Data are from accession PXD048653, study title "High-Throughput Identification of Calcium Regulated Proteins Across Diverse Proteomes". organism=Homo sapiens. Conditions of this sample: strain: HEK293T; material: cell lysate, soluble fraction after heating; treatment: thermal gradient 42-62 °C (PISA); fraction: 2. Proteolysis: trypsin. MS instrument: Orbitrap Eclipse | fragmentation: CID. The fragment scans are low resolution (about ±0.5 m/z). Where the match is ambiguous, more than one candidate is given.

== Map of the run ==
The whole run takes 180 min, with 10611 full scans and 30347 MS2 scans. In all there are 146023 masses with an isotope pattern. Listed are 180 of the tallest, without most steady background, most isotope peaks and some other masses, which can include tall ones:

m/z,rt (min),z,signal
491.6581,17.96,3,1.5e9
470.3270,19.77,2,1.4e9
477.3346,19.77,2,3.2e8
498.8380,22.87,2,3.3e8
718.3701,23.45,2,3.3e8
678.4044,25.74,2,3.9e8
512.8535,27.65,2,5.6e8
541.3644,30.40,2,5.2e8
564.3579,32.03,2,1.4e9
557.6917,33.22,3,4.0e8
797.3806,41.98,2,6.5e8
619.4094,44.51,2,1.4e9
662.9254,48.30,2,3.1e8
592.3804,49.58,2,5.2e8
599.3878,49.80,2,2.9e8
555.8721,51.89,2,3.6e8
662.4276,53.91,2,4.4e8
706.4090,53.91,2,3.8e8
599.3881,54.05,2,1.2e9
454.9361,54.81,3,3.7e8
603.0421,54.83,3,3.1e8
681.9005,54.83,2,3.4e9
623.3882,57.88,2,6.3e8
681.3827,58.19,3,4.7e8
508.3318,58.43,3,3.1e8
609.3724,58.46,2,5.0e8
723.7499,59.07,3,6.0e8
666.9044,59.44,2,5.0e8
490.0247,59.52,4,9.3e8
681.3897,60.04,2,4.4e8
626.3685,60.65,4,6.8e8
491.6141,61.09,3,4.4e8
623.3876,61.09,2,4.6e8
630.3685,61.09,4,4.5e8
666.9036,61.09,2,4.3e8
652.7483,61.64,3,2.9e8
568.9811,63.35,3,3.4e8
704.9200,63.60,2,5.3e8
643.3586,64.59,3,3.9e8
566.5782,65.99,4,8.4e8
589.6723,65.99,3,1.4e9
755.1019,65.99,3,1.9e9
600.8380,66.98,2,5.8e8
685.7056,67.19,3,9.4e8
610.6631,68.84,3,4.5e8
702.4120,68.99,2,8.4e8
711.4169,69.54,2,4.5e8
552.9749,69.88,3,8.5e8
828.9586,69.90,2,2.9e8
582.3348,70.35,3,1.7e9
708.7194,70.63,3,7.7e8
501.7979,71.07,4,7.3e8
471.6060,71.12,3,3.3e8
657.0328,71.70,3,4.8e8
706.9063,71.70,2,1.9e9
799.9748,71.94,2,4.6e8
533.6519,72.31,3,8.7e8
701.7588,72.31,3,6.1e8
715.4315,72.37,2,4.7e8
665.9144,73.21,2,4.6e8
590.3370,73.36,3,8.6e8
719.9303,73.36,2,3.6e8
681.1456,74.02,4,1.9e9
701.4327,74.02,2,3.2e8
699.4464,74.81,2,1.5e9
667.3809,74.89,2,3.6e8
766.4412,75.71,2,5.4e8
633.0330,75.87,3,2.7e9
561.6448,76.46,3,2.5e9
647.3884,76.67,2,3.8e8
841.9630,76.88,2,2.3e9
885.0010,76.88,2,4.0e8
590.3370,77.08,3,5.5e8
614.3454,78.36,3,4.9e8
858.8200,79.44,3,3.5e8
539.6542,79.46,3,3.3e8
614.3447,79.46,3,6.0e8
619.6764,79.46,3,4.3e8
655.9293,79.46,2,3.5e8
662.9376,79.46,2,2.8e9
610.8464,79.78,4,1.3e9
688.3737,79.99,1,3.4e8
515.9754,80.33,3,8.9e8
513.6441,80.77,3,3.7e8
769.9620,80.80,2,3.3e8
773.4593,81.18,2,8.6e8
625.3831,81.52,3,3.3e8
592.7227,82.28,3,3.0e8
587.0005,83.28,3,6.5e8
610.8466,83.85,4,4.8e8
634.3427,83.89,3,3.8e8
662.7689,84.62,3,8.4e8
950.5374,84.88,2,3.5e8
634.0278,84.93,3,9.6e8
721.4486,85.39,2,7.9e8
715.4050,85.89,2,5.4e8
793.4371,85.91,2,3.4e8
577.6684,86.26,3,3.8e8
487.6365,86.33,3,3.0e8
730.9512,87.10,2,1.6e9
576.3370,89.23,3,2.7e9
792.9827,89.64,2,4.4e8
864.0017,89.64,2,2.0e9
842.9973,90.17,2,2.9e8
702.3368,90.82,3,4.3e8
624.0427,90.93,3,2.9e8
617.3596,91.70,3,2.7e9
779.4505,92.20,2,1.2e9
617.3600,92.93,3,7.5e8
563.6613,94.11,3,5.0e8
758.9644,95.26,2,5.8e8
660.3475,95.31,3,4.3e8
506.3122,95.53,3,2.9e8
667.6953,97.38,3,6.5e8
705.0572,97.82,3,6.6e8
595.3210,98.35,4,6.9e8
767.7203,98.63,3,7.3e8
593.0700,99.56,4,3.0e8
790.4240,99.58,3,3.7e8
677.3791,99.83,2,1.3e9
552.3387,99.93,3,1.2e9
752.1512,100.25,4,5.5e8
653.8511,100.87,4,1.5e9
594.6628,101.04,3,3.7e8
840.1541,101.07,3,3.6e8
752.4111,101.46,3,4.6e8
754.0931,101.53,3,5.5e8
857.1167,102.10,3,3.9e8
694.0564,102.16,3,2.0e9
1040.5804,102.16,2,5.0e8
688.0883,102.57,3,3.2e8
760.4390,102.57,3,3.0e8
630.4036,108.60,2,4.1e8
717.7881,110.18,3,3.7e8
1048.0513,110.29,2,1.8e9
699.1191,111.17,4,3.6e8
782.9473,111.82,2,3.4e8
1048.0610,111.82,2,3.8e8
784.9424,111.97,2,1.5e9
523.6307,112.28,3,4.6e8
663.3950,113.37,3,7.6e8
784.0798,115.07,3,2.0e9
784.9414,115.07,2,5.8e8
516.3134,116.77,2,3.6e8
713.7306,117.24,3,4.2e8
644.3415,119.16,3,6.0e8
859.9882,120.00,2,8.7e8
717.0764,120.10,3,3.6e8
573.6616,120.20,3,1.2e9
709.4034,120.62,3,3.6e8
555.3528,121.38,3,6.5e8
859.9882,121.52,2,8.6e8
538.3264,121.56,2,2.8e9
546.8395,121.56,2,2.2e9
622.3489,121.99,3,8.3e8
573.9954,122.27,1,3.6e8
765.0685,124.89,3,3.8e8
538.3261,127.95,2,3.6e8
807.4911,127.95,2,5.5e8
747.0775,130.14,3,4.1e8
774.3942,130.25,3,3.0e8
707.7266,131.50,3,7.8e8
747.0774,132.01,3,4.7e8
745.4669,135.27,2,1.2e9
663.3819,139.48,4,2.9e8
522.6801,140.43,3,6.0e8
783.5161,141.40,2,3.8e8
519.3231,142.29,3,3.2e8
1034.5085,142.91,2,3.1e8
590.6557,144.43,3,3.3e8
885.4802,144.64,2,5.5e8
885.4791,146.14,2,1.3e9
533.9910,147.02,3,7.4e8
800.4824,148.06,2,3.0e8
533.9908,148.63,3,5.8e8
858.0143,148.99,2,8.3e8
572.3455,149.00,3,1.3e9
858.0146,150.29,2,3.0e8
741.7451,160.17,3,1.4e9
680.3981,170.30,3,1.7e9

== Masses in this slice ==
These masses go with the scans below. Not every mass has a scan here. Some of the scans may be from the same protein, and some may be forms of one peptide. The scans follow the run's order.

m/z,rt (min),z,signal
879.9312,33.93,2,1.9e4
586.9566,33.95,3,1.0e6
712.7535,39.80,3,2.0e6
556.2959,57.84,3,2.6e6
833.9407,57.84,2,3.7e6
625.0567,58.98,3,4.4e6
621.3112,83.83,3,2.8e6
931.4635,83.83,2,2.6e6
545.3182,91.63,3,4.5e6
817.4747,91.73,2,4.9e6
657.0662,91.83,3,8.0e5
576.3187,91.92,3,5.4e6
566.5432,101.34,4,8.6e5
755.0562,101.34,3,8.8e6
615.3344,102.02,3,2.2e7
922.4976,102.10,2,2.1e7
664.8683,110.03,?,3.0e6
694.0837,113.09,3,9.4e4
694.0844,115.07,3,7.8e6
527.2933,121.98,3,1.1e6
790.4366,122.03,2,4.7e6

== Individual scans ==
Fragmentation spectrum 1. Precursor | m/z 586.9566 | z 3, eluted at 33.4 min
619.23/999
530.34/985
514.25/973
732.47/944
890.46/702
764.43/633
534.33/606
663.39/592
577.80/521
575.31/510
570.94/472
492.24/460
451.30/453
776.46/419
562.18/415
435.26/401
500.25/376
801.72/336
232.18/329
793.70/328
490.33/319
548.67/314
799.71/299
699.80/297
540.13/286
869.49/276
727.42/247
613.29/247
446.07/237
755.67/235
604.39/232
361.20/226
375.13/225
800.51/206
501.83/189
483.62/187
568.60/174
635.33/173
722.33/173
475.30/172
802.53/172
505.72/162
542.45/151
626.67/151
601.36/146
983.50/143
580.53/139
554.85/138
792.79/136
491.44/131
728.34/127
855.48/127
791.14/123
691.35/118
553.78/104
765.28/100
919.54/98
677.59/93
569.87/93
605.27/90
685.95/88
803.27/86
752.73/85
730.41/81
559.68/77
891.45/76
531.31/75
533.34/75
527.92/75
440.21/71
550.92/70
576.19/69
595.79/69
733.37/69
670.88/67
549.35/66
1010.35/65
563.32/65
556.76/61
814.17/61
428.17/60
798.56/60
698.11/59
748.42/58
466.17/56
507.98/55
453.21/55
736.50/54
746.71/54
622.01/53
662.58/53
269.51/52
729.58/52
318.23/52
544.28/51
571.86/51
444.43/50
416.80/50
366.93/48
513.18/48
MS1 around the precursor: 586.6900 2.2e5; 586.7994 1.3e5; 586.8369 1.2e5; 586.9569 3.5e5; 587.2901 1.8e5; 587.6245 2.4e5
Match: (tmtpro)-NDELNHLEEEGR
ID confidence: 99%
Source protein: E3 ubiquitin-protein ligase RNF213 (RNF213, Q63HN8)
Fragment annotation:
- 232.18: y2
- 361.20: y3
- 435.26: y7^2
- 490.33: y4
- 491.44: y4 13C
- 492.24: y8^2
- 514.25: b6^2
- 534.33: b2
- 548.67: y9^2
- 570.94: b7^2
- 613.29: y10^2
- 619.23: y5
- 635.33: a3 or b8^2
- 663.39: b3
- 670.88: y11^2
- 699.80: b9^2
- 732.47: y6
- 733.37: y6 13C
- 748.42: a4
- 764.43: b10^2
- 776.46: b4
- 869.49: y7
- 890.46: b5
- 891.45: b5 13C
- 983.50: y8

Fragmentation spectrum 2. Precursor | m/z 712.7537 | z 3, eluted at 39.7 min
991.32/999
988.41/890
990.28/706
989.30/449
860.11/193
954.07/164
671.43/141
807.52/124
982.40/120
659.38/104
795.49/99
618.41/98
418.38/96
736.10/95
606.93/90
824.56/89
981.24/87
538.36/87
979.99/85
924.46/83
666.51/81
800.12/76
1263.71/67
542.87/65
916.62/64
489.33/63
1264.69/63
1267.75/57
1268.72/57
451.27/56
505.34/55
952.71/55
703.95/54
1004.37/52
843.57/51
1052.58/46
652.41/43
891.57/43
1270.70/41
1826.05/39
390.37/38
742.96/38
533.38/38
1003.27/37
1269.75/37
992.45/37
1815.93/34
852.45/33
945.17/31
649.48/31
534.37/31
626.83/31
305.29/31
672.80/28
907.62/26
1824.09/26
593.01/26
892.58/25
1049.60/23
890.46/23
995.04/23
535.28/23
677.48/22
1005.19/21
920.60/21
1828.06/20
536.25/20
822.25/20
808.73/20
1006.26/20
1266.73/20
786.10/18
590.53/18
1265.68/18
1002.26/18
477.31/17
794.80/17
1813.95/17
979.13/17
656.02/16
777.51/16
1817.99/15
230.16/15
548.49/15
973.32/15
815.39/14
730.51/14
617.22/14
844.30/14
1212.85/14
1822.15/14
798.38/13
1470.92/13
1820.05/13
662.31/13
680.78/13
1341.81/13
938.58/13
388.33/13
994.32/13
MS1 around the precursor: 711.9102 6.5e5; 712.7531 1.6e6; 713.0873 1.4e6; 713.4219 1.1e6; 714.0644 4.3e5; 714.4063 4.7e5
Match: (tmtpro)-LAYK(tmtpro)QEEQSK(tmtpro)
ID confidence: 99%
Source protein: Phosphatidylinositol-3-phosphate phosphatase MTMR1 (MTMR1, Q13613)
Fragment annotation:
- 390.37: a1
- 418.38: b1
- 451.27: y1
- 489.33: b2
- 538.36: y2
- 542.87: b4^2
- 606.93: b5^2
- 649.48: y3-NH3
- 652.41: b3
- 666.51: y3
- 671.43: b6^2
- 736.10: b7^2
- 742.96: y7^2
- 795.49: y4
- 800.12: b8^2
- 824.56: y8^2
- 843.57: b9^2
- 860.11: y9^2
- 924.46: y5
- 1052.58: y6
- 1341.81: b6
- 1470.92: b7

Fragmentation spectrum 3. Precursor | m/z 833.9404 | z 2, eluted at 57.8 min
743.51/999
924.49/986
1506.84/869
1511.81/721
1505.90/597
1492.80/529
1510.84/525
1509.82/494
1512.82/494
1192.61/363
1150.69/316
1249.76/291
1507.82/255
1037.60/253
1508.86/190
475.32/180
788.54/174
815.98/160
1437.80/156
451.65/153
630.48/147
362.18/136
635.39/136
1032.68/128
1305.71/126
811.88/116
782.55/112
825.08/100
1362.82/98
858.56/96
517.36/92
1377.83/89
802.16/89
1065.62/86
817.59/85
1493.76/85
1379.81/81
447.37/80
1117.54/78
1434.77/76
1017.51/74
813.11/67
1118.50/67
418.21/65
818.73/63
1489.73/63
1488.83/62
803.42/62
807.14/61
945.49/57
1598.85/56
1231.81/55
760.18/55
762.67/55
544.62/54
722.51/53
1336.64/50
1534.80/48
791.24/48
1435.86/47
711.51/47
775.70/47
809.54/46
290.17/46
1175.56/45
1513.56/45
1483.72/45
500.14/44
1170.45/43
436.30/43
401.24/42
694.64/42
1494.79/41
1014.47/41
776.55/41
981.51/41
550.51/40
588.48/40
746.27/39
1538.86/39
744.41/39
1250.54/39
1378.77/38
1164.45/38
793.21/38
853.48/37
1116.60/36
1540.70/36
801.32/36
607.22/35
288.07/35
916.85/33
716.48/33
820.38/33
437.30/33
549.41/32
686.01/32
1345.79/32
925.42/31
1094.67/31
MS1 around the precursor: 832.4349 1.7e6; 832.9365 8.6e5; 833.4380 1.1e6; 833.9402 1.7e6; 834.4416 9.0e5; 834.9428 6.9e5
Match: (tmtpro)-GIC(cam)SSDILVQDR
ID confidence: 99%
Source protein: E3 ubiquitin-protein ligase RNF213 (RNF213, Q63HN8)
Fragment annotation:
- 290.17: y2
- 362.18: b1
- 401.24: y3-NH3
- 418.21: y3
- 447.37: a2
- 475.32: b2
- 517.36: y4
- 630.48: y5
- 635.39: b3
- 722.51: b4
- 743.51: y6
- 744.41: y6 13C
- 809.54: b5
- 825.08: p-H2O^2
- 858.56: y7
- 924.49: b6
- 925.42: b6 13C
- 945.49: y8
- 1032.68: y9
- 1037.60: b7
- 1150.69: b8
- 1175.56: y10-NH3
- 1192.61: y10
- 1231.81: b9-H2O
- 1249.76: b9
- 1305.71: y11
- 1377.83: b10
- 1378.77: b10 13C
- 1492.80: b11
- 1493.76: b11 13C

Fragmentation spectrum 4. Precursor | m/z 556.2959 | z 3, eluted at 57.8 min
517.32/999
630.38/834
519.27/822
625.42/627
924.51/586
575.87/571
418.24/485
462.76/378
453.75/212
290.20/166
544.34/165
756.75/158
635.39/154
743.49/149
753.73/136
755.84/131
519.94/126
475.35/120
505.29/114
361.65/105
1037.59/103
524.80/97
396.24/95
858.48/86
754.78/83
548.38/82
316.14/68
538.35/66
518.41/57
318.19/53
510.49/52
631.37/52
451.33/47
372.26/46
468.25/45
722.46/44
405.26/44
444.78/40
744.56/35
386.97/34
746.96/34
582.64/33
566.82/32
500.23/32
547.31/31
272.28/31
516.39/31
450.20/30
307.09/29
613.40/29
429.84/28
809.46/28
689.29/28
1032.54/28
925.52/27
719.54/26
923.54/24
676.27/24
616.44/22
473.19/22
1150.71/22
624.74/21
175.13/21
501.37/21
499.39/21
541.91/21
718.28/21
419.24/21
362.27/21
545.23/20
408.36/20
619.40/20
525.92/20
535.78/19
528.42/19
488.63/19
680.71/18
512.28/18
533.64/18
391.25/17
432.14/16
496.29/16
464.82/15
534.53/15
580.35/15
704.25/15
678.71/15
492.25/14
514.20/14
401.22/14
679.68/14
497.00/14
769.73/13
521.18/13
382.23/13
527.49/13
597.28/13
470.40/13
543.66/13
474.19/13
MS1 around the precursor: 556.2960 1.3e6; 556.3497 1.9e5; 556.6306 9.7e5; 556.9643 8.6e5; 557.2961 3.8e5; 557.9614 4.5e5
The same neutral mass as scan 3, at another charge and at about the same time. The peaks in common include scan 3's b8, y2, y3, y4, y5, y6, y7 and y9.
Match: (tmtpro)-GIC(cam)SSDILVQDR
ID confidence: 99%
Source protein: E3 ubiquitin-protein ligase RNF213 (RNF213, Q63HN8)
Fragment annotation:
- 175.13: y1
- 290.20: y2
- 361.65: b4^2
- 362.27: b1
- 372.26: y6^2
- 418.24: y3
- 419.24: y3 13C
- 429.84: y7^2
- 453.75: b6-H2O^2
- 462.76: b6^2
- 475.35: b2
- 499.39: y4-H2O
- 517.32: y4
- 518.41: y4 13C
- 519.27: b7^2
- 566.82: b8-H2O^2
- 575.87: b8^2
- 613.40: y5-NH3
- 625.42: b9^2
- 630.38: y5
- 631.37: y5 13C
- 635.39: b3
- 722.46: b4
- 743.49: y6
- 744.56: y6 13C
- 746.96: b11^2
- 809.46: b5
- 858.48: y7
- 924.51: b6
- 925.52: b6 13C
- 1032.54: y9
- 1037.59: b7
- 1150.71: b8

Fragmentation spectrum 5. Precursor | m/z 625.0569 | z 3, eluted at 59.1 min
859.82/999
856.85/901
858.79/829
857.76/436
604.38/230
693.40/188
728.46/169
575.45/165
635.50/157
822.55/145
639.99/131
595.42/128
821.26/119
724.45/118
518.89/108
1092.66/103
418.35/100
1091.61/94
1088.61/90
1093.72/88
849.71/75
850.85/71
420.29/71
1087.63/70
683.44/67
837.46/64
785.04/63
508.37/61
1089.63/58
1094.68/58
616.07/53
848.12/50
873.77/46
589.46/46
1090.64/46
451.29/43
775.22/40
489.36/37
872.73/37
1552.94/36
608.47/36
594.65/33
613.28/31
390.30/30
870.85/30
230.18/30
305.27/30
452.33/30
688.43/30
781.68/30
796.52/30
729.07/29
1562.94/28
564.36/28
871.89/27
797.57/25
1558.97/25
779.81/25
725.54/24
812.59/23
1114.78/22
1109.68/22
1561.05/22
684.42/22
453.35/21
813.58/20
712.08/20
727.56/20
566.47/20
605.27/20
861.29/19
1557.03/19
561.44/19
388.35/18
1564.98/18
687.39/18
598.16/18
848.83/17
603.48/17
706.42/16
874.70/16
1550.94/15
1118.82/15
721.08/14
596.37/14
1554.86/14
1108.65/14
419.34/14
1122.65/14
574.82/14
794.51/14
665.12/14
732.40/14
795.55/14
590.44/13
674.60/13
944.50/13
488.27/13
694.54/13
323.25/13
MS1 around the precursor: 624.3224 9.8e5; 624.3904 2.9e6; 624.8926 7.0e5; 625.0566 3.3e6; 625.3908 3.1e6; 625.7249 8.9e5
Match: (tmtpro)-IADK(tmtpro)IESGK(tmtpro)
ID confidence: 99%
Source protein: Phosphatidylinositol-3-phosphate phosphatase MTMR1 (MTMR1, Q13613)
Fragment annotation:
- 390.30: a1
- 418.35: b1
- 419.34: b1 13C
- 451.29: y1
- 489.36: b2
- 508.37: y2
- 518.89: b4^2
- 575.45: b5^2
- 595.42: y3
- 596.37: y3 13C
- 604.38: b3
- 605.27: b3 13C
- 635.50: y6^2
- 639.99: b6^2
- 683.44: b7^2
- 693.40: y7^2
- 724.45: y4
- 725.54: y4 13C
- 728.46: y8^2
- 837.46: y5

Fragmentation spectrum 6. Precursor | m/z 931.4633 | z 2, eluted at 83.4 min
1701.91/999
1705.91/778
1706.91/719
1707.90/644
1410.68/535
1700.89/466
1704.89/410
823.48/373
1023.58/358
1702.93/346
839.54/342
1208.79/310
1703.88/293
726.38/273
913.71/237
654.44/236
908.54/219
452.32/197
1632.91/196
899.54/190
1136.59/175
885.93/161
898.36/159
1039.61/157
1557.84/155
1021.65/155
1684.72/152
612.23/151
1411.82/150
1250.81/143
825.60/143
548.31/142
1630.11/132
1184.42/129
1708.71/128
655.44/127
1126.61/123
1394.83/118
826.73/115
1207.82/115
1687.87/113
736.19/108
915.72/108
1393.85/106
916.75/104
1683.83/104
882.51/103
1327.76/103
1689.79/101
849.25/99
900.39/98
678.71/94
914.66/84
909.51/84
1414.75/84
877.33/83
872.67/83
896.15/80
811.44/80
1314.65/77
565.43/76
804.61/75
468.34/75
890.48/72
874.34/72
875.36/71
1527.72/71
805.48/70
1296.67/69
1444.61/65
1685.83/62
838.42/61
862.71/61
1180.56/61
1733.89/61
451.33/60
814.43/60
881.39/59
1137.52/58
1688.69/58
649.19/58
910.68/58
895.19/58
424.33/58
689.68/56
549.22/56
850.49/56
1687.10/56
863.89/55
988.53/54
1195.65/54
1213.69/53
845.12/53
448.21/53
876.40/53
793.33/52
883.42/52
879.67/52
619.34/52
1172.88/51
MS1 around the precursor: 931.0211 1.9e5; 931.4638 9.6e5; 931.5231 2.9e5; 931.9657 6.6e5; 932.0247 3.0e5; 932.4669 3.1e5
Match: (tmtpro)-FC(cam)NLSLSSNSLC(cam)R
ID confidence: 99%
Source protein: eIF-2-alpha kinase GCN2 (EIF2AK4, Q9P2K8)
Fragment annotation:
- 424.33: a1
- 448.21: y3
- 452.32: b1
- 612.23: b2
- 726.38: b3
- 811.44: a4
- 823.48: y7
- 839.54: b4
- 908.54: b5-H2O
- 1021.65: b6-H2O
- 1023.58: y9
- 1039.61: b6
- 1126.61: b7
- 1136.59: y10
- 1137.52: y10 13C
- 1195.65: b8-H2O
- 1213.69: b8
- 1327.76: b9
- 1410.68: y12
- 1411.82: y12 13C
- 1414.75: b10
- 1527.72: b11
- 1687.87: b12
- 1688.69: b12 13C

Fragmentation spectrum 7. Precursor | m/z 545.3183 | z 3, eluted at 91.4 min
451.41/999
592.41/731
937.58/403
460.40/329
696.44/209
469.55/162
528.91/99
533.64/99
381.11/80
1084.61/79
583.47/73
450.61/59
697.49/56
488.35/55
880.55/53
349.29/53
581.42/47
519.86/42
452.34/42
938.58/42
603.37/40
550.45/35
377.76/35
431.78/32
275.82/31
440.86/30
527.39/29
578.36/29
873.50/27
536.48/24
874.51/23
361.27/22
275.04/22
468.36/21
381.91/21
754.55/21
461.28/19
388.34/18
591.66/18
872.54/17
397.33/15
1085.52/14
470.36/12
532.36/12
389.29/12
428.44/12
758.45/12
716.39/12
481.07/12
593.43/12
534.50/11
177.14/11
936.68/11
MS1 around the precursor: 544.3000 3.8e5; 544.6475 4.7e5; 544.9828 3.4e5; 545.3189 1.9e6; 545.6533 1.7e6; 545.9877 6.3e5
Match: (tmtpro)-YIDPSGFVK(tmtpro)
ID confidence: 99%
Source protein: Ubiquitin carboxyl-terminal hydrolase 48 (USP48, Q86UV5)
Fragment annotation:
- 275.82: y2^2
- 377.76: y4^2
- 431.78: b5-H2O^2
- 440.86: b5^2
- 451.41: y1
- 452.34: y1 13C
- 460.40: b6-H2O^2
- 468.36: b1
- 469.55: b6^2
- 527.39: y7^2
- 533.64: b7-H2O^2
- 550.45: y2
- 581.42: b2
- 583.47: b8-H2O^2
- 592.41: b8^2
- 696.44: b3
- 754.55: y4
- 880.55: b5
- 937.58: b6
- 1084.61: b7
- 1085.52: b7 13C

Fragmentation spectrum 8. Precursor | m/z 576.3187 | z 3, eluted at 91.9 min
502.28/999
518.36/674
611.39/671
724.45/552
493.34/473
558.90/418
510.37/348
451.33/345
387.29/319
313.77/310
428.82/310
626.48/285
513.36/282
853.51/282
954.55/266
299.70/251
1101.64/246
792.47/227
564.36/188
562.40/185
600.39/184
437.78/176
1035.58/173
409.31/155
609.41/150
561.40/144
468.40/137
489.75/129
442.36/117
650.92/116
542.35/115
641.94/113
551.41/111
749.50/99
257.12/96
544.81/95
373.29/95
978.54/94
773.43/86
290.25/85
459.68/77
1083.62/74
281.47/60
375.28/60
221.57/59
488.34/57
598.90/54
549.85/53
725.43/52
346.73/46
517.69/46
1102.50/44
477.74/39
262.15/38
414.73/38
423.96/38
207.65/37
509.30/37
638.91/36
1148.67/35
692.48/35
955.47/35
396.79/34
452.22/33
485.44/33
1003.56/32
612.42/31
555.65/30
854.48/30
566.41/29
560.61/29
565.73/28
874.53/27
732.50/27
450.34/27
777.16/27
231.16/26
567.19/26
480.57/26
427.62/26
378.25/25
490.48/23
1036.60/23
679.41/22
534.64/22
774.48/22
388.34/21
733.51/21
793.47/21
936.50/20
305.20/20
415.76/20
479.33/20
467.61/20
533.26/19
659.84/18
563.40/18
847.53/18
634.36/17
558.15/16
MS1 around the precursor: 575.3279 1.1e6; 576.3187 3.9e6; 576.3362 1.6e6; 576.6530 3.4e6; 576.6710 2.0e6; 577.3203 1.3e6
Match: (tmtpro)-HAIFTEITTFSR
ID confidence: 99%
Source protein: E3 ubiquitin-protein ligase RNF213 (RNF213, Q63HN8)
Fragment annotation:
- 262.15: y2
- 313.77: b3^2
- 387.29: b4^2
- 409.31: y3
- 437.78: b5^2
- 442.36: b1
- 485.44: a2
- 493.34: b6-H2O^2 or y4-NH3
- 502.28: b6^2
- 510.37: y4
- 513.36: b2
- 542.35: y9-H2O^2
- 551.41: y9^2
- 558.90: b7^2
- 600.39: b8-H2O^2
- 609.41: b8^2
- 611.39: y5
- 612.42: y5 13C
- 626.48: b3
- 650.92: b9-H2O^2
- 724.45: y6
- 725.43: y6 13C
- 773.43: b4
- 774.48: b4 13C
- 777.16: b11^2
- 853.51: y7
- 854.48: y7 13C
- 874.53: b5
- 936.50: y8-H2O
- 954.55: y8
- 955.47: y8 13C
- 1003.56: b6
- 1083.62: y9-H2O
- 1101.64: y9
- 1102.50: y9 13C

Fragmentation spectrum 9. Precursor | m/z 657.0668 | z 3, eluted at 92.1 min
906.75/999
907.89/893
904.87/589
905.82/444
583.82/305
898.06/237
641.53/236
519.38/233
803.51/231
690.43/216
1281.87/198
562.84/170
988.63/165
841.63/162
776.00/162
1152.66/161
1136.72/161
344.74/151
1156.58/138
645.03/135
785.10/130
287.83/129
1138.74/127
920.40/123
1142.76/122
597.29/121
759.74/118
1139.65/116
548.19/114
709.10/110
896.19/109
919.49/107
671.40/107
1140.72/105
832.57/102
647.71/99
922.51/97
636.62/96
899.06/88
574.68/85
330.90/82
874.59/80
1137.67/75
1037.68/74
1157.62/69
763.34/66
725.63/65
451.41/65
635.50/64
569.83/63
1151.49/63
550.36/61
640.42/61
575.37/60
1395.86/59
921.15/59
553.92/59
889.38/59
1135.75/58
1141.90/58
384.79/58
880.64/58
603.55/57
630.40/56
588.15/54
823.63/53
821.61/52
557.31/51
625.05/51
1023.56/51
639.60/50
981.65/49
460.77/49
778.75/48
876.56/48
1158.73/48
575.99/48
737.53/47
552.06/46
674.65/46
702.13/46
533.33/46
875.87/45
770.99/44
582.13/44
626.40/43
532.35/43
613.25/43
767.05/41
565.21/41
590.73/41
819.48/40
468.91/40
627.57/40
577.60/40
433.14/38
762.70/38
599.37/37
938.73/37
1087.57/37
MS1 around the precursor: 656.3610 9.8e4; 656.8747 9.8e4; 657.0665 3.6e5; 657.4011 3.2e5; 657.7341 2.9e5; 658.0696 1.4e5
Match: (tmtpro)-LRNPPVNAISTTLLR
ID confidence: 99%
Source protein: Peroxisomal bifunctional enzyme (EHHADH, Q08426)
Fragment annotation:
- 287.83: b2^2
- 344.74: b3^2
- 548.19: b7^2
- 583.82: b8^2
- 640.42: b9^2
- 641.53: y12^2
- 671.40: b3-NH3
- 690.43: y6
- 785.10: b12^2
- 803.51: y7
- 832.57: b13-H2O^2
- 841.63: b13^2
- 874.59: y8
- 898.06: b14^2
- 981.65: b6
- 988.63: y9
- 1087.57: y10
- 1281.87: y12
- 1395.86: y13

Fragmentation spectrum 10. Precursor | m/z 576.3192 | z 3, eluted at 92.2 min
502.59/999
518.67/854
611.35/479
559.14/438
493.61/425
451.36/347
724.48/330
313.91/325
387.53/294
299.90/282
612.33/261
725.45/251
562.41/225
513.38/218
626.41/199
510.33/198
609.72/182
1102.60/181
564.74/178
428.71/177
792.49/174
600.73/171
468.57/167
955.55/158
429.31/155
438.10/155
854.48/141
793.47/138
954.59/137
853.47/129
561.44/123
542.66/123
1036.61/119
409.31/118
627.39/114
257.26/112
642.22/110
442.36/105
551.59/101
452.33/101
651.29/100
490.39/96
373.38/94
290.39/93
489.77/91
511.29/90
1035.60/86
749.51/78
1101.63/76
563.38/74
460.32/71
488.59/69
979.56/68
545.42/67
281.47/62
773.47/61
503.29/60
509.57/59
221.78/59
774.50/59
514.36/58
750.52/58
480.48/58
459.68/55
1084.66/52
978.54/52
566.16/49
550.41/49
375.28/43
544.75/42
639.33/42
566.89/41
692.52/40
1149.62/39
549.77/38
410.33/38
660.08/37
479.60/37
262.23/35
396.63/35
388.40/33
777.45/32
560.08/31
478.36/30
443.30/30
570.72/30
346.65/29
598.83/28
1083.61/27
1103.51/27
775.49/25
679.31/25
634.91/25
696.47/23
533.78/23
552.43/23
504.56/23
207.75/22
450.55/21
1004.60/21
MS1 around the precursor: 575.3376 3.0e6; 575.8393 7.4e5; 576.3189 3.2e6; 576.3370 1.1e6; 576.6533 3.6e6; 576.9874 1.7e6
Same precursor as scan 8 and at about the same time. Shared peaks include that scan's y3, y4, y5, y6, y7, y8, y9 and y9^2.
Match: (tmtpro)-HAIFTEITTFSR
ID confidence: 99%
Source protein: E3 ubiquitin-protein ligase RNF213 (RNF213, Q63HN8)
Fragment annotation:
- 257.26: b2^2
- 262.23: y2
- 313.91: b3^2
- 387.53: b4^2
- 409.31: y3
- 410.33: y3 13C
- 438.10: b5^2
- 442.36: b1
- 443.30: b1 13C
- 493.61: b6-H2O^2
- 502.59: b6^2
- 510.33: y4
- 511.29: y4 13C
- 513.38: b2
- 514.36: b2 13C
- 551.59: y9^2
- 559.14: b7^2
- 609.72: b8^2
- 611.35: y5
- 626.41: b3
- 660.08: b9^2
- 724.48: y6
- 773.47: b4
- 853.47: y7
- 954.59: y8
- 1083.61: y9-H2O
- 1101.63: y9

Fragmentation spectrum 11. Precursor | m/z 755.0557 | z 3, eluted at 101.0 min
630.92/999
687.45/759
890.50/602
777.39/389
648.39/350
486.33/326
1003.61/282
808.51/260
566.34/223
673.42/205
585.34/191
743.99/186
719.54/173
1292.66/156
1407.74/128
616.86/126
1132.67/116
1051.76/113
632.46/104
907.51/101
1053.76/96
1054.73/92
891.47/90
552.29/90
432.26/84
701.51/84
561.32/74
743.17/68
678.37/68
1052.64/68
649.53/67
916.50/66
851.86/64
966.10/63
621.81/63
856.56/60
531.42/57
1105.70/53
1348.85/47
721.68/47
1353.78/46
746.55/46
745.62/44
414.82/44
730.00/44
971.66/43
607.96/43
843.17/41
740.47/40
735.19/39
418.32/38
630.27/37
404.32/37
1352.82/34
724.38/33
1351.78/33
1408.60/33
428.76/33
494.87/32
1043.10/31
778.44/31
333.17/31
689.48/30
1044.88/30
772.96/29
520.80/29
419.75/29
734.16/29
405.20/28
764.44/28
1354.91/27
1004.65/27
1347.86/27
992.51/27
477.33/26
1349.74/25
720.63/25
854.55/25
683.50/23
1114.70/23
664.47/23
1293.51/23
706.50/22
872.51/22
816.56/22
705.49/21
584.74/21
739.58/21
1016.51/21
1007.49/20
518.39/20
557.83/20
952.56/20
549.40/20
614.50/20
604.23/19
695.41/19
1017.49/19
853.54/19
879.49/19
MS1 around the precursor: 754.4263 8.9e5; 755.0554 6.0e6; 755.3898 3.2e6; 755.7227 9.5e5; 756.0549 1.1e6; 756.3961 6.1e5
Match: (tmtpro)-LLTSHDC(cam)EILESEVTGR
ID confidence: 99%
Source protein: E3 ubiquitin-protein ligase RNF213 (RNF213, Q63HN8)
Fragment annotation:
- 333.17: y3
- 418.32: b1
- 432.26: y4
- 486.33: b6^2
- 531.42: b2
- 561.32: y5
- 566.34: b7^2
- 630.92: b8^2
- 632.46: b3
- 648.39: y6
- 649.53: y6 13C
- 687.45: b9^2
- 701.51: b4-H2O
- 719.54: b4
- 720.63: b4 13C
- 743.99: b10^2
- 772.96: y13^2
- 777.39: y7
- 778.44: y7 13C
- 808.51: b11^2
- 816.56: y14^2
- 856.56: b5
- 872.51: y8-H2O
- 890.50: y8
- 891.47: y8 13C
- 907.51: b13-H2O^2
- 916.50: b13^2
- 966.10: b14^2
- 971.66: b6
- 1003.61: y9
- 1004.65: y9 13C
- 1132.67: y10
- 1292.66: y11
- 1293.51: y11 13C
- 1407.74: y12
- 1408.60: y12 13C

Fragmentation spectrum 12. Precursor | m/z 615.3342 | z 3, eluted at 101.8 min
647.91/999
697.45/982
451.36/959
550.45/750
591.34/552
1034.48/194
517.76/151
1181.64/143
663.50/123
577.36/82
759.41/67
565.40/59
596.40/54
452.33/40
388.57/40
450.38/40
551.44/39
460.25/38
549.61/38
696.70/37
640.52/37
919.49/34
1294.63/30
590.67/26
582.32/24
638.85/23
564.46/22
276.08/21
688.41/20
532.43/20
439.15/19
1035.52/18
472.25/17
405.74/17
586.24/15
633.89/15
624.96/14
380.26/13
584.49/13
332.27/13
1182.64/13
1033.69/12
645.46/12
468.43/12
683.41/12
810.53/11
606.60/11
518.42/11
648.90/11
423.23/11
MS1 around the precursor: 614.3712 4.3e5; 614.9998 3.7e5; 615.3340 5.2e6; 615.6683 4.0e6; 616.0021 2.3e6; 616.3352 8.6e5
Match: (tmtpro)-YQYC(cam)DFLVK(tmtpro)
ID confidence: 99%
Source protein: Mediator of RNA polymerase II transcription subunit 20 (MED20, Q9H944)
Fragment annotation:
- 451.36: y1
- 452.33: y1 13C
- 460.25: b4^2
- 517.76: b5^2
- 550.45: y2
- 551.44: y2 13C
- 582.32: b6-H2O^2
- 591.34: b6^2
- 596.40: b2
- 638.85: b7-H2O^2
- 647.91: b7^2
- 663.50: y3
- 688.41: b8-H2O^2
- 697.45: b8^2
- 759.41: b3
- 810.53: y4
- 919.49: b4
- 1034.48: b5
- 1035.52: b5 13C
- 1181.64: b6
- 1182.64: b6 13C
- 1294.63: b7

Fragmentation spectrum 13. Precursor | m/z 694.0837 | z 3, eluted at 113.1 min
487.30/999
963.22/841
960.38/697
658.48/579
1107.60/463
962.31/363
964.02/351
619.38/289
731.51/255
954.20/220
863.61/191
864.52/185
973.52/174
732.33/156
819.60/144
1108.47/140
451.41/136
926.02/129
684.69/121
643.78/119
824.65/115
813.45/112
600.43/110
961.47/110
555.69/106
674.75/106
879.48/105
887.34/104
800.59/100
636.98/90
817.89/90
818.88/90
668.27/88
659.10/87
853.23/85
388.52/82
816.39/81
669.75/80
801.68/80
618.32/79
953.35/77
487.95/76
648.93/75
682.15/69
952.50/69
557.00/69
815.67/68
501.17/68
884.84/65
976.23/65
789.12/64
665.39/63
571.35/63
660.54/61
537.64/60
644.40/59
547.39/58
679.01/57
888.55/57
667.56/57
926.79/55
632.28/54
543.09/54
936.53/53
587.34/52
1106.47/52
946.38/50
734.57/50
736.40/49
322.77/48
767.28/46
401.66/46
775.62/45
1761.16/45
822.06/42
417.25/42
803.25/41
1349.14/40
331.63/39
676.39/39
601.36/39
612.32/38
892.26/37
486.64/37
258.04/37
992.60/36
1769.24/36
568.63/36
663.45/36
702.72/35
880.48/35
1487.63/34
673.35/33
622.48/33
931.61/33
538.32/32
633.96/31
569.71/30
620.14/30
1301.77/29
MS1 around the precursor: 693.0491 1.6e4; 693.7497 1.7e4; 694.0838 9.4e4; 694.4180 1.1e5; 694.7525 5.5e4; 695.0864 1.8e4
Match: (tmtpro)-AQDLFLDGVPLRK(tmtpro)
ID confidence: 99%
Source protein: E3 ubiquitin-protein ligase RNF213 (RNF213, Q63HN8)
Fragment annotation:
- 451.41: y1
- 487.30: y6^2
- 619.38: b3
- 674.75: y9^2
- 731.51: y10^2
- 789.12: y11^2
- 800.59: y4-NH3
- 815.67: b12^2
- 853.23: y12^2
- 879.48: b5
- 880.48: b5 13C
- 973.52: y6
- 992.60: b6
- 1107.60: b7
- 1108.47: b7 13C

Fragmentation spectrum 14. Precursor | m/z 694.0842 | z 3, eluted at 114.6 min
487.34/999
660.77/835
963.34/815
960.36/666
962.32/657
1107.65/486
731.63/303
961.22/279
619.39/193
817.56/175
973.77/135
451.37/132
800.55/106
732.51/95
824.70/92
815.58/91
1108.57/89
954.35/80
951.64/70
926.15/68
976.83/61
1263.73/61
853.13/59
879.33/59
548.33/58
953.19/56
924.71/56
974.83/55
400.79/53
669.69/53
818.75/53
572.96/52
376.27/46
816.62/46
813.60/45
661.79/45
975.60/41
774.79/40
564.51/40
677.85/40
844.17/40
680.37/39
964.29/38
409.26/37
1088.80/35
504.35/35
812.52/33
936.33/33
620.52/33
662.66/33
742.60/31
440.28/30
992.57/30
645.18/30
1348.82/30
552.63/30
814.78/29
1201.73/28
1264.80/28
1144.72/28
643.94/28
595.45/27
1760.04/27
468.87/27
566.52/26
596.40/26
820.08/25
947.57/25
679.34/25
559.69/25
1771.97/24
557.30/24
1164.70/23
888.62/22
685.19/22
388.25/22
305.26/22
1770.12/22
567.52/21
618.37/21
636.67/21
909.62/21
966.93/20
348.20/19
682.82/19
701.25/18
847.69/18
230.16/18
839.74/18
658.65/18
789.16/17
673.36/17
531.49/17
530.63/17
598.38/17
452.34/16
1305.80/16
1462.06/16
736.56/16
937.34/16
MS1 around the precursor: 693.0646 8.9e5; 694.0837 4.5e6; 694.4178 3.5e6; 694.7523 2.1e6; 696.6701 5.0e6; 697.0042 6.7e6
The same precursor as scan 13, but 2 min later. The peaks in common include that scan's b6, b7, b12^2, y1, y6, y6^2, y10^2 and y12^2.
Match: (tmtpro)-AQDLFLDGVPLRK(tmtpro)
ID confidence: 99%
Source protein: E3 ubiquitin-protein ligase RNF213 (RNF213, Q63HN8)
Fragment annotation:
- 376.27: b1
- 451.37: y1
- 452.34: y1 13C
- 487.34: y6^2
- 504.35: b2
- 619.39: b3
- 620.52: b3 13C
- 731.63: y10^2
- 800.55: y4-NH3
- 815.58: b12^2
- 817.56: y4
- 818.75: y4 13C
- 853.13: y12^2
- 973.77: y6
- 974.83: y6 13C
- 992.57: b6
- 1088.80: y7
- 1107.65: b7
- 1108.57: b7 13C
- 1164.70: b8
- 1201.73: y8
- 1263.73: b9
- 1264.80: b9 13C
- 1348.82: y9

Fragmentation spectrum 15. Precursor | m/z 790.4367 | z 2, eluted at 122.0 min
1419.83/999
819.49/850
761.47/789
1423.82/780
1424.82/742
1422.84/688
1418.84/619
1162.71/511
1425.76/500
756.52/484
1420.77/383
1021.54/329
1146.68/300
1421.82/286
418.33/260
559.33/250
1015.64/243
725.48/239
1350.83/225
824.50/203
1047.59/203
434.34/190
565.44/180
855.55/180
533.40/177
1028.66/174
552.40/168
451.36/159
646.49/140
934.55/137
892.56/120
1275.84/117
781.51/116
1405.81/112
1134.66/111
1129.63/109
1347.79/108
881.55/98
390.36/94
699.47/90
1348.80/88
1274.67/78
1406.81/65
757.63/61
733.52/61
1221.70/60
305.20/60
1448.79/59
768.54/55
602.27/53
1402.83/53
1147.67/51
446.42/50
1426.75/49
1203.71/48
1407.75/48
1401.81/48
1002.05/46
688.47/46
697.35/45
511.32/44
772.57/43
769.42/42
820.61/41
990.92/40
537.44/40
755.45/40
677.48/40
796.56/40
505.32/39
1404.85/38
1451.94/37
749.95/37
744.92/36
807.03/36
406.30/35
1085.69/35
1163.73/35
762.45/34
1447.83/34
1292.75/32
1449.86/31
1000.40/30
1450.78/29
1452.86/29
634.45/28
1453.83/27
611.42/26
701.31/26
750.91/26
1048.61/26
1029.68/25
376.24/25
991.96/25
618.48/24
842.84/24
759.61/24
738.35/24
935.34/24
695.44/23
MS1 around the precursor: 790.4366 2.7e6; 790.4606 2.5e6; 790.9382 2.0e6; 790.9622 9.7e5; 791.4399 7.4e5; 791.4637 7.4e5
Match: (tmtpro)-EVIDMELSALR
ID confidence: 99%
Source protein: E3 ubiquitin-protein ligase RNF213 (RNF213, Q63HN8)
Fragment annotation:
- 406.30: a1
- 434.34: b1
- 446.42: y4
- 505.32: a2
- 533.40: b2
- 559.33: y5
- 618.48: a3
- 646.49: b3
- 688.47: y6
- 733.52: a4
- 761.47: b4
- 762.45: b4 13C
- 781.51: p-H2O^2
- 819.49: y7
- 820.61: y7 13C
- 892.56: b5
- 934.55: y8
- 1021.54: b6
- 1047.59: y9
- 1048.61: y9 13C
- 1129.63: y10-NH3
- 1134.66: b7
- 1146.68: y10
- 1147.67: y10 13C
- 1203.71: b8-H2O
- 1221.70: b8
- 1274.67: b9-H2O
- 1292.75: b9
- 1405.81: b10
- 1406.81: b10 13C

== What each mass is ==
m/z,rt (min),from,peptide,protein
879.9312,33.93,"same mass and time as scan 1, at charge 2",(tmtpro)-NDELNHLEEEGR,RNF213
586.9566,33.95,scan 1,(tmtpro)-NDELNHLEEEGR,RNF213
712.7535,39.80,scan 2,(tmtpro)-LAYK(tmtpro)QEEQSK(tmtpro),MTMR1
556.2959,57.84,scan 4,(tmtpro)-GIC(cam)SSDILVQDR,RNF213
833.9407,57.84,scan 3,(tmtpro)-GIC(cam)SSDILVQDR,RNF213
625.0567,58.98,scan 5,(tmtpro)-IADK(tmtpro)IESGK(tmtpro),MTMR1
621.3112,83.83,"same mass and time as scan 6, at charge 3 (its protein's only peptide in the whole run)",(tmtpro)-FC(cam)NLSLSSNSLC(cam)R,EIF2AK4 (rests on one peptide)
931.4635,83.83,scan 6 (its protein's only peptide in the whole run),(tmtpro)-FC(cam)NLSLSSNSLC(cam)R,EIF2AK4 (rests on one peptide)
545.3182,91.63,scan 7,(tmtpro)-YIDPSGFVK(tmtpro),USP48
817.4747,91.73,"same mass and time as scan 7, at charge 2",(tmtpro)-YIDPSGFVK(tmtpro),USP48
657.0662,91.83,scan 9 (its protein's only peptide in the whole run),(tmtpro)-LRNPPVNAISTTLLR,EHHADH (rests on one peptide)
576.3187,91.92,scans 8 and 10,(tmtpro)-HAIFTEITTFSR,RNF213
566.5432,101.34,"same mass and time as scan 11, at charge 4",(tmtpro)-LLTSHDC(cam)EILESEVTGR,RNF213
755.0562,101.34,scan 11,(tmtpro)-LLTSHDC(cam)EILESEVTGR,RNF213
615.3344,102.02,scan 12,(tmtpro)-YQYC(cam)DFLVK(tmtpro),MED20
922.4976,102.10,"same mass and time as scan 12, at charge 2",(tmtpro)-YQYC(cam)DFLVK(tmtpro),MED20
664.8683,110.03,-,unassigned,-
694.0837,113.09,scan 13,(tmtpro)-AQDLFLDGVPLRK(tmtpro),RNF213
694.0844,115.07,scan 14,(tmtpro)-AQDLFLDGVPLRK(tmtpro),RNF213
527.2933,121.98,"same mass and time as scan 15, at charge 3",(tmtpro)-EVIDMELSALR,RNF213
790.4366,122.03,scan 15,(tmtpro)-EVIDMELSALR,RNF213

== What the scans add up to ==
- Scans 1, 3, 4, 8, 10, 11, 13, 14 and 15: 6 peptides of E3 ubiquitin-protein ligase RNF213 (RNF213, Q63HN8). These scans cover residues 2137-2147, 2728-2740, 2916-2927, 3312-3340 and 4192-4203 of its 5207 residues.
- Scans 2 and 5: 2 peptides of Phosphatidylinositol-3-phosphate phosphatase MTMR1 (MTMR1, Q13613). These scans cover residues 184-193 and 423-431 of its 665 residues.